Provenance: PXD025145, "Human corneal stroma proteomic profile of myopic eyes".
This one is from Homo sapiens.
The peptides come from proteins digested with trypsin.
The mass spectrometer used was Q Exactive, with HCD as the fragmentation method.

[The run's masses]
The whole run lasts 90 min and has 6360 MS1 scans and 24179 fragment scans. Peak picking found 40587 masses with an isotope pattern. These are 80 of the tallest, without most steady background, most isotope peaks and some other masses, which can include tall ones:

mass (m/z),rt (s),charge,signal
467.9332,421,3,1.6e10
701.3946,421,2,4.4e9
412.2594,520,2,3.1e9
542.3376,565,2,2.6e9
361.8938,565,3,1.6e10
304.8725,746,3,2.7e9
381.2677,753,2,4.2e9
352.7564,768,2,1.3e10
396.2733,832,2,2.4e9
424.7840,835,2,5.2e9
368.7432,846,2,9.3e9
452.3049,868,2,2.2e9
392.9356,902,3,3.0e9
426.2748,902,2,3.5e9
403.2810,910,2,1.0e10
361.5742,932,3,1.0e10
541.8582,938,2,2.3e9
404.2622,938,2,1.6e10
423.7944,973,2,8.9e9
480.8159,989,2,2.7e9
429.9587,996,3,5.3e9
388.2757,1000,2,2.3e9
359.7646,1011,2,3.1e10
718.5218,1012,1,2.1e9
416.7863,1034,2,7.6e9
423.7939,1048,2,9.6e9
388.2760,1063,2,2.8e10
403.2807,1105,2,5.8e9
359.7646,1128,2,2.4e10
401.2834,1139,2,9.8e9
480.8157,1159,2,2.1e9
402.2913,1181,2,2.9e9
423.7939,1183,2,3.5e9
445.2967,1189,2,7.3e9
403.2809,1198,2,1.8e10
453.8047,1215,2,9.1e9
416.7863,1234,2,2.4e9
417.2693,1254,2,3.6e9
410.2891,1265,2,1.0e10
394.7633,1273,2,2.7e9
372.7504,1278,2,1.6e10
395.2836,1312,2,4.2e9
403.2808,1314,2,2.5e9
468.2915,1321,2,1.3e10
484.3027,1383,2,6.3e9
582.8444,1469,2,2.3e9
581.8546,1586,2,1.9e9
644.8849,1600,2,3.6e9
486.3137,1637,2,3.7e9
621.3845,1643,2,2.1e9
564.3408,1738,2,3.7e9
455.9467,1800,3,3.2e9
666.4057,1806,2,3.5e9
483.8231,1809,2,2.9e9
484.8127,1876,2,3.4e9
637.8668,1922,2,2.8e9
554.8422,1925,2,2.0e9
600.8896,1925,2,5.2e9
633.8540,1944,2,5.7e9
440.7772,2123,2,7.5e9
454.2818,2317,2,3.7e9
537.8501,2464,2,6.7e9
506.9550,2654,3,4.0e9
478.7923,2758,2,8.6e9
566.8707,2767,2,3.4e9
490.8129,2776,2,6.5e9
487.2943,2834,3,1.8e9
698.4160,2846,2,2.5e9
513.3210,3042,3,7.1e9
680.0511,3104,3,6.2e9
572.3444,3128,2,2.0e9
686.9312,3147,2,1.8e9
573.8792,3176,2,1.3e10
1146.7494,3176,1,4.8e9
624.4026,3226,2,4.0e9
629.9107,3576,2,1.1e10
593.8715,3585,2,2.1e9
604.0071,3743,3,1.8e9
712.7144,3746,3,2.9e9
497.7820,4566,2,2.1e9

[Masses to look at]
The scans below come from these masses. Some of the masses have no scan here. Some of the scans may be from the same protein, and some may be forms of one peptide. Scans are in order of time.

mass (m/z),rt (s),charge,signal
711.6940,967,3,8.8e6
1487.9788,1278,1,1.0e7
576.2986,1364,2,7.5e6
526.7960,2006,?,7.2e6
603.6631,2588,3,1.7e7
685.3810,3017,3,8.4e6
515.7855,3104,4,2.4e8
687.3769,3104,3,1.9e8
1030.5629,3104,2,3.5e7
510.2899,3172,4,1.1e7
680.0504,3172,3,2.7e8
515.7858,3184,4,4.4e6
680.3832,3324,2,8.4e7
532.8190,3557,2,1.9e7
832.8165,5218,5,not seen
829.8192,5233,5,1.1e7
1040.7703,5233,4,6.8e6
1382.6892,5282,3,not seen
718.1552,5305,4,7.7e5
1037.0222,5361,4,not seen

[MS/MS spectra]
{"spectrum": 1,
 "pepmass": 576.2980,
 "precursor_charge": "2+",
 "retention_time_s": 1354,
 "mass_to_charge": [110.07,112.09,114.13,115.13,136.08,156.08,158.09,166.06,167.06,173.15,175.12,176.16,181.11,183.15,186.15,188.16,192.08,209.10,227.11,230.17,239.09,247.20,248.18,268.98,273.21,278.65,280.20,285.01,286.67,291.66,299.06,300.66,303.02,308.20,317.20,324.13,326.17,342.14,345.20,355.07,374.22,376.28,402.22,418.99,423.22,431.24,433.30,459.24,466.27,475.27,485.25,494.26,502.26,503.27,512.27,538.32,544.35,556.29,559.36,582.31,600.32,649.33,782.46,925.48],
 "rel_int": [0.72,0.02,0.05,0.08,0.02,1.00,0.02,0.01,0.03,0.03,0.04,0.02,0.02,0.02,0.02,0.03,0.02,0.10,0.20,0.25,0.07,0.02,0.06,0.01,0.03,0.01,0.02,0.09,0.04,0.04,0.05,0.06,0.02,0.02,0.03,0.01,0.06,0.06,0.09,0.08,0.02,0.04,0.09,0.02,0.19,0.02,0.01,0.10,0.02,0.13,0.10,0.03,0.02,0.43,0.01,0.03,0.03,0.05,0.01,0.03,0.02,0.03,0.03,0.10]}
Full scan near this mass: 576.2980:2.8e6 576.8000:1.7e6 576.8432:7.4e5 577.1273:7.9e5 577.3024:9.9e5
Top hit: (tmt)-DGTPPIDAH
Confidence: very high
Fragment assignments:
110.07 immonium H
156.08 y1
209.10 y2-H2O
227.11 y2
230.17 intact tag
308.20 PPI internal
317.20 a1
324.13 y3-H2O
326.17 PID internal
342.14 y3
345.20 b1
374.22 a2
402.22 b2
423.22 PPID internal
475.27 a3
485.25 b3-H2O
494.26 PPIDA internal
503.27 b3
582.31 b4-H2O
600.32 b4
649.33 y6
925.48 b7

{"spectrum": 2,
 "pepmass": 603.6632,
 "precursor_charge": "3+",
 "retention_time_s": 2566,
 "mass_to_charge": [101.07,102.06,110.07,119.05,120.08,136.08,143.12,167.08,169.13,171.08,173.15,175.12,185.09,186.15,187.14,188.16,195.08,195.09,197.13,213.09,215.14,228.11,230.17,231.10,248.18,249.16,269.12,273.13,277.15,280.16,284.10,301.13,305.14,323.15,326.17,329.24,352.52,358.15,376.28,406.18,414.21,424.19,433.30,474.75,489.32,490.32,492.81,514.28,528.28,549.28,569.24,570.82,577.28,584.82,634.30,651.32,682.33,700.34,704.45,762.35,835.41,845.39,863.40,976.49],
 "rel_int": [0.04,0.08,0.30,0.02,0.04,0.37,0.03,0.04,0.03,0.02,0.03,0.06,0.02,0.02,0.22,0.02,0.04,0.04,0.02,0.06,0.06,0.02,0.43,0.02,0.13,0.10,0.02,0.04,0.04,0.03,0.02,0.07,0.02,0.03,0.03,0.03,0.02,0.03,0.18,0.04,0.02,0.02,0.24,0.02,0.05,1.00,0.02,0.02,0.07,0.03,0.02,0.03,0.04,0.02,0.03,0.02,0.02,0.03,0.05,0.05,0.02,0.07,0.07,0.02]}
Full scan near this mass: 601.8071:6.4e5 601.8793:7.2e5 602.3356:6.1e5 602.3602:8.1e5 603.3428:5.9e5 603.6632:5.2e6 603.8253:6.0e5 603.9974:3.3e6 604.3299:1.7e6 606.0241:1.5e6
Top hit: YLYHGQTLETLGGK(tmt)
Confidence: very high
Fragment assignments:
101.07 immonium Q
102.06 immonium E
110.07 immonium H
136.08 immonium Y
187.14 TL-CO internal
195.09 HG internal
197.13 TL-H2O internal
213.09 ET-H2O internal
215.14 TL internal
230.17 intact tag
231.10 ET internal
249.16 a2
273.13 YH-CO internal
277.15 b2
301.13 YH internal
323.15 HGQ internal
358.15 YHG internal
376.28 y1
414.21 LYH internal
424.19 HGQT internal
433.30 y2
490.32 y3
549.28 a4
577.28 b4
634.30 b5
651.32 b11-H2O^2
704.45 y5
762.35 b6
835.41 a7
845.39 b7-H2O
863.40 b7
976.49 b8

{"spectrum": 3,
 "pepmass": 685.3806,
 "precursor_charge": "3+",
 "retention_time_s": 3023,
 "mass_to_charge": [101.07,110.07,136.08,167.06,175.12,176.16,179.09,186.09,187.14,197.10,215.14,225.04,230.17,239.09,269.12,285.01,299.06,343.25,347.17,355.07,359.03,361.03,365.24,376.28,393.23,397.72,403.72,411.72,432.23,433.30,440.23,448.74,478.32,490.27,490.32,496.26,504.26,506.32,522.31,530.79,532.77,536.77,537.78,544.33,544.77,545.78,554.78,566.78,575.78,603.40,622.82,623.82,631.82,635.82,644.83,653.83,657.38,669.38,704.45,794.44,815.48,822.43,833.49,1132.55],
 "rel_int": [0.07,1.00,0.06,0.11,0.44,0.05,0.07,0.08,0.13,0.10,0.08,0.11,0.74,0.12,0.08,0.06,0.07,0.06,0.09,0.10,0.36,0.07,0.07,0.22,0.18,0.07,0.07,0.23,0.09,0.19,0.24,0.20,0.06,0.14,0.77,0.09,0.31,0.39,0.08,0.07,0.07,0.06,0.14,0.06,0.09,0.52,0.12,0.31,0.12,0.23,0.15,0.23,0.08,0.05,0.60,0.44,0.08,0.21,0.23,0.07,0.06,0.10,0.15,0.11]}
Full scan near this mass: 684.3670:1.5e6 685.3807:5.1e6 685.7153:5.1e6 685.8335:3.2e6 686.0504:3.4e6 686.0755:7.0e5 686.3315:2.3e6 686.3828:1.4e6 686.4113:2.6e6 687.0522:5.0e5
Against scan 2, the neutral mass is about 245.15 Da heavier. The peaks in common include scan 2's y1, y2, y3 and y5. Shifted by that mass: that scan's b4 to 822.43.
Top hit: (tmt)-YLYH(ox)GQTLETLGGK(tmt)
Confidence: high
Fragment assignments:
101.07 immonium Q
110.07 immonium H
136.08 immonium Y
186.09 GQ internal
187.14 TL-CO internal
215.14 TL internal
230.17 intact tag
365.24 a1
376.28 y1
393.23 b1
411.72 b4^2
433.30 y2
440.23 b5^2
478.32 a2
490.32 y3
504.26 b6^2
506.32 b2
545.78 b7-H2O^2
554.78 b7^2
603.40 y4
669.38 b3
704.45 y5
794.44 a4
815.48 y6-H2O
822.43 b4
833.49 y6

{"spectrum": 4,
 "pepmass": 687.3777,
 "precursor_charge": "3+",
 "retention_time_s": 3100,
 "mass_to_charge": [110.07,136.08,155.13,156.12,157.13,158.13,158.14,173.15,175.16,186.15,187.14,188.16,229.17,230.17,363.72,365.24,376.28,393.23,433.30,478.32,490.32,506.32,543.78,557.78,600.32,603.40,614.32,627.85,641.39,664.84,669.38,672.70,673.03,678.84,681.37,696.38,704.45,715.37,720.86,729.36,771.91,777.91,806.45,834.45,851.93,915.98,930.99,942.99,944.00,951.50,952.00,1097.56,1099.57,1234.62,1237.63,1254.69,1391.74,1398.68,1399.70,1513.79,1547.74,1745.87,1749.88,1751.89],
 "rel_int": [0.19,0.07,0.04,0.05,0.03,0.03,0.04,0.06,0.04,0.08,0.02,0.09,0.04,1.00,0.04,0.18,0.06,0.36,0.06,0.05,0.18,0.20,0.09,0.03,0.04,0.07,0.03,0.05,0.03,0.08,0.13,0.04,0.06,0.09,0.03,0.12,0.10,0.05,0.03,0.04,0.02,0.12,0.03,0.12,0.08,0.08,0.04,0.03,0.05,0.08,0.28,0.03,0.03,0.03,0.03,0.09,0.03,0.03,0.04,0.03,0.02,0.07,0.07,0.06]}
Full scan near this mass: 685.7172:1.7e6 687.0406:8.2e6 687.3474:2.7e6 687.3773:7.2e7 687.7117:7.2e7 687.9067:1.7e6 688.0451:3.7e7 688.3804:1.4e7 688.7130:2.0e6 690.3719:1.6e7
Top hit: unidentified

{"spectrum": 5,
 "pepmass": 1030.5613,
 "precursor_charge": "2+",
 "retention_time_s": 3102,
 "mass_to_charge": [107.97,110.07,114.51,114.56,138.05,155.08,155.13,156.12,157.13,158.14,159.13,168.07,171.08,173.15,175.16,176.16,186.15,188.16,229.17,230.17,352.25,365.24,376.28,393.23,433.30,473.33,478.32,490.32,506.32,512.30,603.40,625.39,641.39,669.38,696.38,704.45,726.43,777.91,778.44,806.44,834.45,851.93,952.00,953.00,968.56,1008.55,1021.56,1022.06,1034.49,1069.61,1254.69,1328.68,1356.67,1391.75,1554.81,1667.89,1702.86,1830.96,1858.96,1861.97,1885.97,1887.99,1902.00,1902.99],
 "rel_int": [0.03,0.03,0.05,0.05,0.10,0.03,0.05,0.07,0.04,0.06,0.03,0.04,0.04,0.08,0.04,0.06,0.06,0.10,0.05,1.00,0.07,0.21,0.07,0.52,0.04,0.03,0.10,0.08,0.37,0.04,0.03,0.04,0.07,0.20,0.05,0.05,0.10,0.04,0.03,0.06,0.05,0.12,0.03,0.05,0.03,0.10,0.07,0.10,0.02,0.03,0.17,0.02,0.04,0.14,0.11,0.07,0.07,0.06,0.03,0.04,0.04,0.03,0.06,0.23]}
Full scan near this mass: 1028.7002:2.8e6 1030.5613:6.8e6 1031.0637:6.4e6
Against scan 2, the neutral mass is about 251.14 Da heavier. Recurring here: that scan's y1, y2, y3 and y5.
Top hit: (tmt)-YLYHGQTLETLGGK(tmt) and a sodium ion in place of a proton (+21.982 Da), position not fixed by the fragments
Confidence: high
Fragment assignments:
110.07 immonium H
230.17 intact tag
365.24 a1
376.28 y1
393.23 b1
433.30 y2
478.32 a2
490.32 y3
506.32 b2
603.40 y4
641.39 a3
669.38 b3
696.38 y11^2
704.45 y5
777.91 y12^2
778.44 a4
806.44 b4
834.45 y13^2
968.56 y7
1021.56 prec-H2O^2
1022.06 prec-H2O^2 isotope
1069.61 y8
1254.69 y10
1328.68 a9
1356.67 b9
1391.75 y11
1554.81 y12
1667.89 y13

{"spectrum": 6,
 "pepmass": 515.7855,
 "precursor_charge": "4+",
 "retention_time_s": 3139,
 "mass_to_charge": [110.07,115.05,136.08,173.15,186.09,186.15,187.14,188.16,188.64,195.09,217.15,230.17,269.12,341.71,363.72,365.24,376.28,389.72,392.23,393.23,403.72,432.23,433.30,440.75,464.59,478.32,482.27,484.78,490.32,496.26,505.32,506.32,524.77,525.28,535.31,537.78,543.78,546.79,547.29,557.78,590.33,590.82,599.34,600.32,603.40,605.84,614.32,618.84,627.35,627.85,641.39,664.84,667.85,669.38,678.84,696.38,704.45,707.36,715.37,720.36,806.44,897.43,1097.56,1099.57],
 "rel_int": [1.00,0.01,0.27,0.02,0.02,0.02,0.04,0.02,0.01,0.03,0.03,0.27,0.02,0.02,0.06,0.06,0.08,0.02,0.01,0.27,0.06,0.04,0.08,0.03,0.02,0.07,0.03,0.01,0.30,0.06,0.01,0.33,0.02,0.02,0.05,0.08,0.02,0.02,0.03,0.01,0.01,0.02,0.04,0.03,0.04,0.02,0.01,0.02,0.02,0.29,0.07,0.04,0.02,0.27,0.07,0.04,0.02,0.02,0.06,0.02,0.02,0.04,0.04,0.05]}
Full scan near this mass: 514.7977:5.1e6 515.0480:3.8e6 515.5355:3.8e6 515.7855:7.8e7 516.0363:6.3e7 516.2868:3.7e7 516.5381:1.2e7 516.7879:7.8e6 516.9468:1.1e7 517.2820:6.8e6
The same neutral mass as scan 5, at another charge. Shared peaks include that scan's b3, b4, y1, y2, y3, y4, y5 and y11^2.
Top hit: (tmt)-YLYHGQTLETLGGK(tmt) + a sodium ion in place of a proton (+21.982 Da) (site open)
Confidence: high
Fragment assignments:
110.07 immonium H
115.05 GG internal
136.08 immonium Y
186.09 GQ internal
188.64 y1^2
195.09 HG internal
217.15 y2^2
230.17 intact tag
365.24 a1
376.28 y1
393.23 b1
403.72 b4^2
432.23 b5^2
433.30 y2
464.59 y11^3
478.32 a2
484.78 y7^2
490.32 y3
496.26 b6^2
506.32 b2
535.31 y8^2
537.78 b7-H2O^2
546.79 b7^2
590.33 y9-H2O^2
590.82 y9-NH3^2
599.34 y9^2
603.40 y4
618.84 y10-H2O^2
627.85 y10^2
641.39 a3
669.38 b3
678.84 b9^2
696.38 y11^2
704.45 y5
720.36 b10-H2O^2
806.44 b4

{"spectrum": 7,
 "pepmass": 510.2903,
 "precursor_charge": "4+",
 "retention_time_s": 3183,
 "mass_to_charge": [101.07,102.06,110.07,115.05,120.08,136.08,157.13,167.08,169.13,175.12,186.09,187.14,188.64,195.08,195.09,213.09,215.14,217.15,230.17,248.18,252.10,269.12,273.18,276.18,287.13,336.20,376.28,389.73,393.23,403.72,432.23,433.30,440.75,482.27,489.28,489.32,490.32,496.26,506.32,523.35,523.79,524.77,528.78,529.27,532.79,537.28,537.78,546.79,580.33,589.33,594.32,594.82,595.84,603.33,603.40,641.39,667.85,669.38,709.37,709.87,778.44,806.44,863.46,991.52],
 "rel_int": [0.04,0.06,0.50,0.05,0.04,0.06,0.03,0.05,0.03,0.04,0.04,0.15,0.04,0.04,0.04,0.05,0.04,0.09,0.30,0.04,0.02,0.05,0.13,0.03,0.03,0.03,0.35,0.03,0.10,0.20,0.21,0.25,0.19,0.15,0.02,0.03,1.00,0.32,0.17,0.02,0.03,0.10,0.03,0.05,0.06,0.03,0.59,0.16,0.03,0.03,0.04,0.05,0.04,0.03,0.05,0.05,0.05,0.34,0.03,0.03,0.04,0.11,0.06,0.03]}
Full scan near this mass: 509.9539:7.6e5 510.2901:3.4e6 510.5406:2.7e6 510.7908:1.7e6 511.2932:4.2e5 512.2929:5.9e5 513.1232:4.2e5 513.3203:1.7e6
Relative to scan 2, the neutral mass is about 229.16 Da heavier. Shared peaks include scan 2's y1, y2 and y3. Shifted by that mass: that scan's b2 to 506.32, b4 to 806.44, b5 to 863.46, b6 to 991.52.
Top hit: (tmt)-YLYHGQTLETLGGK(tmt)
Confidence: very high
Fragment assignments:
101.07 immonium Q
102.06 immonium E
110.07 immonium H
115.05 GG internal
136.08 immonium Y
186.09 GQ internal
187.14 TL-CO internal
188.64 y1^2
195.09 HG internal
215.14 TL internal
217.15 y2^2
230.17 intact tag
269.12 GQT-H2O internal
287.13 GQT internal
376.28 y1
393.23 b1
403.72 b4^2
432.23 b5^2
433.30 y2
490.32 y3
496.26 b6^2
506.32 b2
537.78 b7-H2O^2
546.79 b7^2
594.32 b8-H2O^2
594.82 b8-H2O^2 isotope
603.33 b8^2
603.40 y4
641.39 a3
667.85 b9^2
669.38 b3
709.37 b10-H2O^2
709.87 b10-H2O^2 isotope
778.44 a4
806.44 b4
863.46 b5
991.52 b6

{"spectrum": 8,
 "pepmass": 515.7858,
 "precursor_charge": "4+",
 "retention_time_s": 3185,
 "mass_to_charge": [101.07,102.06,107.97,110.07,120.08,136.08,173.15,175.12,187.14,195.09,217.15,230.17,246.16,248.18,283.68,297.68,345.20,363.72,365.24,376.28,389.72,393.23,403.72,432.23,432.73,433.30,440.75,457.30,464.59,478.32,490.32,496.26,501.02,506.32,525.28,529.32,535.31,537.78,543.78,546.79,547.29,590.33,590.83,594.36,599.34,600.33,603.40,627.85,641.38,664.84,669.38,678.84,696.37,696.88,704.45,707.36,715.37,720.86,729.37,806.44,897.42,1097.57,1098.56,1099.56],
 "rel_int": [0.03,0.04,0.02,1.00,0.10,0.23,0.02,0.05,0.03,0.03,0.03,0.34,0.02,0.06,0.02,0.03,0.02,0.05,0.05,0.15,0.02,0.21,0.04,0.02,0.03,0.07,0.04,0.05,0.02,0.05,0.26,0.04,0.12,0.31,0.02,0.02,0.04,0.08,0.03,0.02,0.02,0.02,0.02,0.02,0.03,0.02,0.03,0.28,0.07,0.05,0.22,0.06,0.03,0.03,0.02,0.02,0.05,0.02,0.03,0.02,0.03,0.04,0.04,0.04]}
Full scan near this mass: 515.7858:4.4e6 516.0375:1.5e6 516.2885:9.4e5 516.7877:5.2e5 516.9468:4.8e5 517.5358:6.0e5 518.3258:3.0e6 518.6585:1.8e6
Same precursor as scan 6. Shared peaks include scan 6's y3, y4, y5, y8^2, y9^2, y10^2, y11^2 and y11^3.
Top hit: (tmt)-YLYHGQTLETLGGK(tmt) and a sodium ion in place of a proton (+21.982 Da), position not fixed by the fragments
Confidence: high
Fragment assignments:
101.07 immonium Q
110.07 immonium H
136.08 immonium Y
195.09 HG internal
217.15 y2^2
230.17 intact tag
365.24 a1
376.28 y1
393.23 b1
403.72 b4^2
432.23 b5^2
433.30 y2
464.59 y11^3
478.32 a2
490.32 y3
496.26 b6^2
506.32 b2
535.31 y8^2
537.78 b7-H2O^2
546.79 b7^2
547.29 b7^2 isotope
590.33 y9-H2O^2
590.83 y9-NH3^2
599.34 y9^2
603.40 y4
627.85 y10^2
641.38 a3
669.38 b3
678.84 b9^2
696.37 y11^2
696.88 y11^2 isotope
704.45 y5
729.37 b10^2
806.44 b4

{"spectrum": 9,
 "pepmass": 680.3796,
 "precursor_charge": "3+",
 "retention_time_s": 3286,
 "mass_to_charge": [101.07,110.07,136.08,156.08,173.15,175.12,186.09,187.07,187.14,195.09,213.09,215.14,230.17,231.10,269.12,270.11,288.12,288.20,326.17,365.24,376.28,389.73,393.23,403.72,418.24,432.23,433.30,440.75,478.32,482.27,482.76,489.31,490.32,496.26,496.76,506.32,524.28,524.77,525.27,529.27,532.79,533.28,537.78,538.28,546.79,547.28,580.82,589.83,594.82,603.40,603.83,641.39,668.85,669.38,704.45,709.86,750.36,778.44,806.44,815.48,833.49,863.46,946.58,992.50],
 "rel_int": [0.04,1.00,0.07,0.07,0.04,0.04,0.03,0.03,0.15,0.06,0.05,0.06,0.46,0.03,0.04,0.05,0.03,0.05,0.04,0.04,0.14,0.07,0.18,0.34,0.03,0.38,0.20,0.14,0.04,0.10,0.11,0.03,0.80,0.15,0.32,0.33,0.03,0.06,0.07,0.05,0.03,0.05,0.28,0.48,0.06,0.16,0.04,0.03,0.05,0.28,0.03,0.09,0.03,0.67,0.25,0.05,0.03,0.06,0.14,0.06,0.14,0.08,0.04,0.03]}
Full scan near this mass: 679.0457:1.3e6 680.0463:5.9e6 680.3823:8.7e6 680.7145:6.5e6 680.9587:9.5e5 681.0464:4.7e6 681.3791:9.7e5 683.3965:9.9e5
Relative to scan 7, the neutral mass is about 0.98 Da heavier. Shared peaks include scan 7's b4, b4^2, b5, b5^2, y1, y2, y3 and y4. Shifted by that mass, divided by the ion's charge: scan 7's b6 to 992.50, b6^2 to 496.76, b7^2 to 547.28, b8^2 to 603.83.
Top hit: (tmt)-YLYHGQ(deam)TLETLGGK(tmt)
Confidence: very high
Fragment assignments:
110.07 immonium H
136.08 immonium Y
187.07 GQ(deam) internal
187.14 TL-CO internal
195.09 HG internal
213.09 Q(deam)T-H2O internal
215.14 TL internal
230.17 intact tag
231.10 Q(deam)T internal
270.11 GQ(deam)T-H2O internal
288.12 GQ(deam)T internal
365.24 a1
376.28 y1
393.23 b1
403.72 b4^2
432.23 b5^2
433.30 y2
478.32 a2
490.32 y3
496.76 b6^2
506.32 b2
538.28 b7-H2O^2
547.28 b7^2
594.82 b8-H2O^2
603.40 y4
603.83 b8^2
641.39 a3
669.38 b3
704.45 y5
709.86 b10-H2O^2
778.44 a4
806.44 b4
815.48 y6-H2O
833.49 y6
863.46 b5
946.58 y7
992.50 b6

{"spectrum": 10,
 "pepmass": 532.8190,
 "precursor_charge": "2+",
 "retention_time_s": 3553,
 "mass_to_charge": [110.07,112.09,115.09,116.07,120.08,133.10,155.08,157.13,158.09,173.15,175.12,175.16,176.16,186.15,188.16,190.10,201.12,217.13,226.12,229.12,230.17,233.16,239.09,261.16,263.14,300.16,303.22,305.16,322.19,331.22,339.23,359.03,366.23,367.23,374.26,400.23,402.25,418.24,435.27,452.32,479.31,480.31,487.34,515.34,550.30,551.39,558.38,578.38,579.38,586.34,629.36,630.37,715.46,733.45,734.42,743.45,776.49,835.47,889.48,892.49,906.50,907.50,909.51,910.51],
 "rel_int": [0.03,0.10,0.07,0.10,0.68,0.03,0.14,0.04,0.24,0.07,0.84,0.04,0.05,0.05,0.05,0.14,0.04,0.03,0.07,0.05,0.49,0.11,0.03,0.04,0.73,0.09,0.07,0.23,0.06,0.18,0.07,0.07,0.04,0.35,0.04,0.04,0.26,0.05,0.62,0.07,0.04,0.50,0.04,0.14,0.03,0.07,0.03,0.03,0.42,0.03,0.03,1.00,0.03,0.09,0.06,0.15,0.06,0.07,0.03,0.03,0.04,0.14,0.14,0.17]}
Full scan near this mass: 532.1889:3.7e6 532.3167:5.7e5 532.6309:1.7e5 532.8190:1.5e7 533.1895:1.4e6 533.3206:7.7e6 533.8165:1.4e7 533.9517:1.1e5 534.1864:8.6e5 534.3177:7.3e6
Top hit: (tmt)-TAIDLFR
Confidence: very high
Fragment assignments:
112.09 immonium R-NH3
120.08 immonium F
158.09 y1-NH3
175.12 y1
201.12 ID-CO internal
229.12 ID internal
230.17 intact tag
233.16 LF-CO internal
261.16 LF internal
300.16 AID internal
303.22 a1
305.16 y2-NH3
322.19 y2
331.22 b1
374.26 a2
402.25 b2
418.24 y3-NH3
435.27 y3
487.34 a3
515.34 b3
550.30 y4
630.37 b4
715.46 a5
734.42 y6
743.45 b5

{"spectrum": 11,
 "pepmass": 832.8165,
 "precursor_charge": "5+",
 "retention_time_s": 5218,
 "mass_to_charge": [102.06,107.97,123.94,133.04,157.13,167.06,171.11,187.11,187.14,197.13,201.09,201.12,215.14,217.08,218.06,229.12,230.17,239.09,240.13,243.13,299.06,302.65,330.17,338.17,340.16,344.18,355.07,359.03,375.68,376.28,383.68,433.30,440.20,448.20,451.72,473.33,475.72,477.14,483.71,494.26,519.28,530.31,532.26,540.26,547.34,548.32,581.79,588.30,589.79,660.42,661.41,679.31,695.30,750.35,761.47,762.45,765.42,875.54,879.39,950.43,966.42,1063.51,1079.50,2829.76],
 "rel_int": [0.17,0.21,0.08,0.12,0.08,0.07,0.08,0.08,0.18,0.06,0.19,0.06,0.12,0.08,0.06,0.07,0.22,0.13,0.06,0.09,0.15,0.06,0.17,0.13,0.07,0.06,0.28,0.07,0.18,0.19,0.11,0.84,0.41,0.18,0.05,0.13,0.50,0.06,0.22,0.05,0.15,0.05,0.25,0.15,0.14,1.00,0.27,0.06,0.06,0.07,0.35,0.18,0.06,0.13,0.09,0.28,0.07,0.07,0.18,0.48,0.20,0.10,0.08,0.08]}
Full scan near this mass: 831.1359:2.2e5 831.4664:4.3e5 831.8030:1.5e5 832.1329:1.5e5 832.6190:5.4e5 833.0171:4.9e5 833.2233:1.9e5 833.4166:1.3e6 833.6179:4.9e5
Top hit: (tmt)-SAMC(cam)AEAIVAGLSVETLEGTTLEVGC(cam)SGDM(ox)LTIN(deam)GK(tmt)
Confidence: high
Fragment assignments:
102.06 immonium E
133.04 immonium C(cam)
230.17 intact tag
344.18 ETL internal
376.28 y1
433.30 y2
519.28 b3
530.31 y3-H2O
548.32 y3
661.41 y4
679.31 b4
750.35 b5
762.45 y5
875.54 y6
879.39 b6
950.43 b7
1063.51 b8

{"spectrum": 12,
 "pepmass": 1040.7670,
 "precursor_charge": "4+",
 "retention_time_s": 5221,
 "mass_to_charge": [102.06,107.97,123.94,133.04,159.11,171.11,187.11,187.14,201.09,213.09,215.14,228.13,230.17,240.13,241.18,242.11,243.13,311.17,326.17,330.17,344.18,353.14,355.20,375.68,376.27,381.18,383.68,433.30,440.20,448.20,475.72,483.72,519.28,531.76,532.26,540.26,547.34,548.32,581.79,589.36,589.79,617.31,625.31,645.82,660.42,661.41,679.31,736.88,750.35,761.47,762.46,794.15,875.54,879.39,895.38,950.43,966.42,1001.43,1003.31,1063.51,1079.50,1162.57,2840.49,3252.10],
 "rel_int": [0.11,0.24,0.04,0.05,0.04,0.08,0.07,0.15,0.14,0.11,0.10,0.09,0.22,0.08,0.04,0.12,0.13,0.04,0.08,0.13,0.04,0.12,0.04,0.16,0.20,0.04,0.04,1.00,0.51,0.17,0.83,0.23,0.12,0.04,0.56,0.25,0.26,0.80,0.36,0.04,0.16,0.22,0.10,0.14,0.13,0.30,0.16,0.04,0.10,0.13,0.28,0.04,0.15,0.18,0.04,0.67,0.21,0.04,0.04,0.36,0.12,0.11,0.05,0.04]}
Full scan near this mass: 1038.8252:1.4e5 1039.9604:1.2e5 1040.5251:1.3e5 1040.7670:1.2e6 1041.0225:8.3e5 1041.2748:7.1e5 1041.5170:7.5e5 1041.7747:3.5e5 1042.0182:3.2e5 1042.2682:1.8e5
Same neutral mass as scan 11, in a different charge state and at about the same time. The peaks in common include scan 11's b7, b8, y1, y2, y3, y4, y5 and y6.
Top hit: (tmt)-SAMC(cam)AEAIVAGLSVETLEGTTLEVGC(cam)SGDM(ox)LTIN(deam)GK(tmt)
Confidence: high
Fragment assignments:
102.06 immonium E
133.04 immonium C(cam)
228.13 VAG internal
230.17 intact tag
326.17 ETL-H2O internal
344.18 ETL internal
376.27 y1
433.30 y2
519.28 b3
548.32 y3
661.41 y4
679.31 b4
750.35 b5
762.46 y5
875.54 y6
879.39 b6
950.43 b7
1063.51 b8
1162.57 b9

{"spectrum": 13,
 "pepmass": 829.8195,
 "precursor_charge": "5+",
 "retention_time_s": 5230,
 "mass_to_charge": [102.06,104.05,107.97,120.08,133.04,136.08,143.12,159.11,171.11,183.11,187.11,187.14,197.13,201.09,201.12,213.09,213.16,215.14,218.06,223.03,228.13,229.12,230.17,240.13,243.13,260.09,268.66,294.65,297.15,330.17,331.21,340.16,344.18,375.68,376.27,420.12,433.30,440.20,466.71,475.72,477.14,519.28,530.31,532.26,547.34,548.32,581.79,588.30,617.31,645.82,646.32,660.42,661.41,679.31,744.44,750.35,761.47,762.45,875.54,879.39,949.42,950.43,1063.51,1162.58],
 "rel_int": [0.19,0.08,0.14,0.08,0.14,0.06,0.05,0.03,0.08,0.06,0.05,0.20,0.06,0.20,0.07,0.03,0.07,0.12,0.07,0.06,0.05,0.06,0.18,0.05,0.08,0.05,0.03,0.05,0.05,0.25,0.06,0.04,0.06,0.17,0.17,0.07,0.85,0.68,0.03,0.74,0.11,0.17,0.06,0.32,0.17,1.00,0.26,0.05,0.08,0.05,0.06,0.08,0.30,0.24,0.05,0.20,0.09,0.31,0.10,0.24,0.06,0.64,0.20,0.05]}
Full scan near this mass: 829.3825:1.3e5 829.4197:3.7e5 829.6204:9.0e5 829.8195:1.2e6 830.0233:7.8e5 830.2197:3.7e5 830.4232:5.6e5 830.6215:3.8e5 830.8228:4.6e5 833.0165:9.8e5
Top hit: (tmt)-SAMC(cam)AEAIVAGLSVETLEGTTLEVGC(cam)SGDMLTIN(deam)GK(tmt) with an M+1 precursor
Confidence: high
Fragment assignments:
102.06 immonium E
104.05 immonium M
133.04 immonium C(cam)
143.12 VA-CO internal
159.11 SV-CO internal
171.11 VA internal
183.11 LS-H2O internal
187.11 SV internal
187.14 TL-CO internal
197.13 TL-H2O internal
201.09 AE internal
201.12 LS internal
213.16 IV internal
215.14 TL internal
218.06 GC(cam) internal
228.13 VAG internal
229.12 VE internal
230.17 intact tag
243.13 LE internal
260.09 SGD internal
331.21 y4^2
344.18 ETL internal
376.27 y1
420.12 C(cam)SGD internal
433.30 y2
519.28 b3
530.31 y3-H2O
548.32 y3
661.41 y4
679.31 b4
744.44 y5-H2O
750.35 b5
762.45 y5
875.54 y6
879.39 b6
950.43 b7
1063.51 b8
1162.58 b9

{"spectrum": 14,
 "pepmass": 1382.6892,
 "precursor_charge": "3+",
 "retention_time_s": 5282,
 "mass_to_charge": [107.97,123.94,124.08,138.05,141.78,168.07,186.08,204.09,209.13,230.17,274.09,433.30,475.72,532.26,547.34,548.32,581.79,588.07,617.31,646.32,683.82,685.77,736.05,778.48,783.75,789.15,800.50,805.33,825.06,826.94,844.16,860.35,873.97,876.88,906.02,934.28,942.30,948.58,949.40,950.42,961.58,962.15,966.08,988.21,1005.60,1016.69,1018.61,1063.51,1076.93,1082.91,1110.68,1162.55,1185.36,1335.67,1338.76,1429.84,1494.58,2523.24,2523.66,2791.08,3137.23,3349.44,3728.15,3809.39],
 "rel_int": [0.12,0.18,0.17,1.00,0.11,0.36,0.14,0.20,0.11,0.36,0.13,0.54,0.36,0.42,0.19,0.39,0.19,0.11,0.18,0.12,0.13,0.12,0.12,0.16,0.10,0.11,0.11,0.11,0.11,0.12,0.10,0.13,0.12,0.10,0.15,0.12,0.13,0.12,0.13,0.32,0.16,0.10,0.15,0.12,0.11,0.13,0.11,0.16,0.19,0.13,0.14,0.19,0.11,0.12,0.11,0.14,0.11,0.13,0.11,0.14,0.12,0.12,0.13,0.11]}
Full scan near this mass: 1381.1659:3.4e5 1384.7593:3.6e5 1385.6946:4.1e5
Top hit: (tmt)-SAMC(cam)AEAIVAGLSVETLEGTTLEVGC(cam)SGDMLTIN(deam)GK(tmt) with an M+2 precursor
Confidence: low
Alternative assignments: (tmt)-SAMC(cam)AEAIVAGLSVETLEGTTLEVGC(cam)SGDMLTINGK(tmt) with an M+3 precursor - very low
Fragment assignments for the first candidate:
230.17 intact tag
433.30 y2
548.32 y3
950.42 b7
1063.51 b8

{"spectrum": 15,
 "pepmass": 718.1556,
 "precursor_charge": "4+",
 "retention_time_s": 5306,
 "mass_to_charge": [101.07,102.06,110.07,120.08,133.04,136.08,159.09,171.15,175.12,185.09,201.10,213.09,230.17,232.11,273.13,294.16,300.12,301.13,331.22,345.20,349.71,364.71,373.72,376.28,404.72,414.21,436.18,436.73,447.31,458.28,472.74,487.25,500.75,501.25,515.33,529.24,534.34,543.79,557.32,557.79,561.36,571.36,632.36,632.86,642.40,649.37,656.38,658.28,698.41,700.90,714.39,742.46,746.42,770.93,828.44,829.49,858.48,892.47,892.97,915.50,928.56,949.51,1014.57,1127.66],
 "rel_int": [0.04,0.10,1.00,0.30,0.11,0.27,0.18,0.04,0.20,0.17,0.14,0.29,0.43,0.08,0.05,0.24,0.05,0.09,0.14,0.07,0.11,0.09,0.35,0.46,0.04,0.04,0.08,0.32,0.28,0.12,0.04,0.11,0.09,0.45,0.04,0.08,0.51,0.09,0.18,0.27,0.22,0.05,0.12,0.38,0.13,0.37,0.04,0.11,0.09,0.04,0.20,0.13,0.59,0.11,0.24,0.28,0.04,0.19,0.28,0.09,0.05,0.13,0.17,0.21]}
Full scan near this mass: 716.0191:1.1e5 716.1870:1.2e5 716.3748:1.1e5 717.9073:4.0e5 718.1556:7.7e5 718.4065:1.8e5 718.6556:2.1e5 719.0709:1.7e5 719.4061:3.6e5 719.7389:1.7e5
Top hit: (tmt)-DILATN(deam)GVIHYIDELLIPDSAK(tmt)
Confidence: very high
Fragment assignments:
102.06 immonium E
110.07 immonium H
136.08 immonium Y
185.09 PD-CO internal
213.09 PD internal
230.17 intact tag
273.13 HY-CO internal
300.12 PDS internal
301.13 HY internal
345.20 b1
364.71 y5-H2O^2
373.72 y5^2
376.28 y1
414.21 IHY internal
447.31 y2
458.28 b2
529.24 HYID internal
534.34 y3
571.36 b3
632.86 b10^2
642.40 b4
649.37 y4
714.39 b11^2
746.42 y5
770.93 b12^2
828.44 b13^2
858.48 b6
892.97 b14^2
915.50 b7
949.51 b15^2
1014.57 b8
1127.66 b9

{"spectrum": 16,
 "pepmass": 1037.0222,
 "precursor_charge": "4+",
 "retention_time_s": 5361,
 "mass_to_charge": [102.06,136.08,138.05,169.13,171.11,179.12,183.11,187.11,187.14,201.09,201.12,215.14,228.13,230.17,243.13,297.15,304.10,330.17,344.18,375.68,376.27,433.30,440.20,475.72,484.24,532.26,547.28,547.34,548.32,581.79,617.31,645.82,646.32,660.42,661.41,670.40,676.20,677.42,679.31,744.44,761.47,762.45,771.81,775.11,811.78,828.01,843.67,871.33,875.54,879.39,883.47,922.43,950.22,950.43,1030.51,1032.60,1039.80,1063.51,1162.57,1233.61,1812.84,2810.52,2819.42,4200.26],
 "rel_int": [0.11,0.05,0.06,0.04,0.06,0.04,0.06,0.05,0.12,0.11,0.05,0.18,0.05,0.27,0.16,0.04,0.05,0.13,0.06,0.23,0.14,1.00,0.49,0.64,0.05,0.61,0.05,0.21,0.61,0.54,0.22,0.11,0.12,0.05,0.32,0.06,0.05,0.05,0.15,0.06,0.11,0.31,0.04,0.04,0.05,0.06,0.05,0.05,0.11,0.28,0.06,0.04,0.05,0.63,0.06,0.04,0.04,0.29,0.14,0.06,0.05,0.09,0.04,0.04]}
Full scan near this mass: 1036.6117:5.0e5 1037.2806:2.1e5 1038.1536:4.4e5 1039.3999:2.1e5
Top hit: (tmt)-SAMC(cam)AEAIVAGLSVETLEGTTLEVGC(cam)SGDMLTIN(deam)GK(tmt) with an M+1 precursor
Confidence: high
Fragment assignments:
102.06 immonium E
171.11 VA internal
183.11 LS-H2O internal
187.11 SV internal
187.14 TL-CO internal
201.09 AE internal
201.12 LS internal
215.14 TL internal
228.13 VAG internal
230.17 intact tag
243.13 LE internal
304.10 GDM internal
344.18 ETL internal
376.27 y1
433.30 y2
548.32 y3
661.41 y4
679.31 b4
744.44 y5-H2O
762.45 y5
875.54 y6
879.39 b6
922.43 a7
950.43 b7
1063.51 b8
1162.57 b9
1233.61 b10

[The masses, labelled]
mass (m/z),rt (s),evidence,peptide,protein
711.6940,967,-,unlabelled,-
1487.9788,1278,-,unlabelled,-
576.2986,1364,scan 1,(tmt)-DGTPPIDAH,TGFBI
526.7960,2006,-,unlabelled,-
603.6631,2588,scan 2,YLYHGQTLETLGGK(tmt),TGFBI
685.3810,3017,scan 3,(tmt)-YLYH(ox)GQTLETLGGK(tmt),TGFBI
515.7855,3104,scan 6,"(tmt)-YLYHGQTLETLGGK(tmt), carrying a sodium ion in place of a proton (+21.982 Da) at an undetermined site",TGFBI
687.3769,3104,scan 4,unlabelled,-
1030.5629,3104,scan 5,(tmt)-YLYHGQTLETLGGK(tmt) with a sodium ion in place of a proton (+21.982 Da); the site is not settled,TGFBI
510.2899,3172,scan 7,(tmt)-YLYHGQTLETLGGK(tmt),TGFBI
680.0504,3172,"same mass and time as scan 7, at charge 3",(tmt)-YLYHGQTLETLGGK(tmt),TGFBI
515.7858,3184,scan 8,(tmt)-YLYHGQTLETLGGK(tmt) with a sodium ion in place of a proton (+21.982 Da) (unlocalised),TGFBI
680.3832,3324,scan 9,(tmt)-YLYHGQ(deam)TLETLGGK(tmt),TGFBI
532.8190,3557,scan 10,(tmt)-TAIDLFR,TGFBI
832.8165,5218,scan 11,(tmt)-SAMC(cam)AEAIVAGLSVETLEGTTLEVGC(cam)SGDM(ox)LTIN(deam)GK(tmt),TGFBI
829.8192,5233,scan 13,(tmt)-SAMC(cam)AEAIVAGLSVETLEGTTLEVGC(cam)SGDMLTIN(deam)GK(tmt) with an M+1 precursor,TGFBI
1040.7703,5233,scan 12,(tmt)-SAMC(cam)AEAIVAGLSVETLEGTTLEVGC(cam)SGDM(ox)LTIN(deam)GK(tmt),TGFBI
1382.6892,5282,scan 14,(tmt)-SAMC(cam)AEAIVAGLSVETLEGTTLEVGC(cam)SGDMLTIN(deam)GK(tmt) with an M+2 precursor (uncertain),"TGFBI, if the peptide is right"
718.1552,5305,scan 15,(tmt)-DILATN(deam)GVIHYIDELLIPDSAK(tmt),TGFBI
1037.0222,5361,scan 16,(tmt)-SAMC(cam)AEAIVAGLSVETLEGTTLEVGC(cam)SGDMLTIN(deam)GK(tmt) with an M+1 precursor,TGFBI

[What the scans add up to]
- Scans 1, 2, 3, 5, 6, 7, 8, 9, 10, 11, 12, 13, 15 and 16: 5 peptides of Transforming growth factor-beta-induced protein ig-h3 (TGFBI, Q15582). These scans cover residues 314-349, 356-377, 390-396, 422-430 and 448-461 of its 683 residues. Scan 14 may belong here too.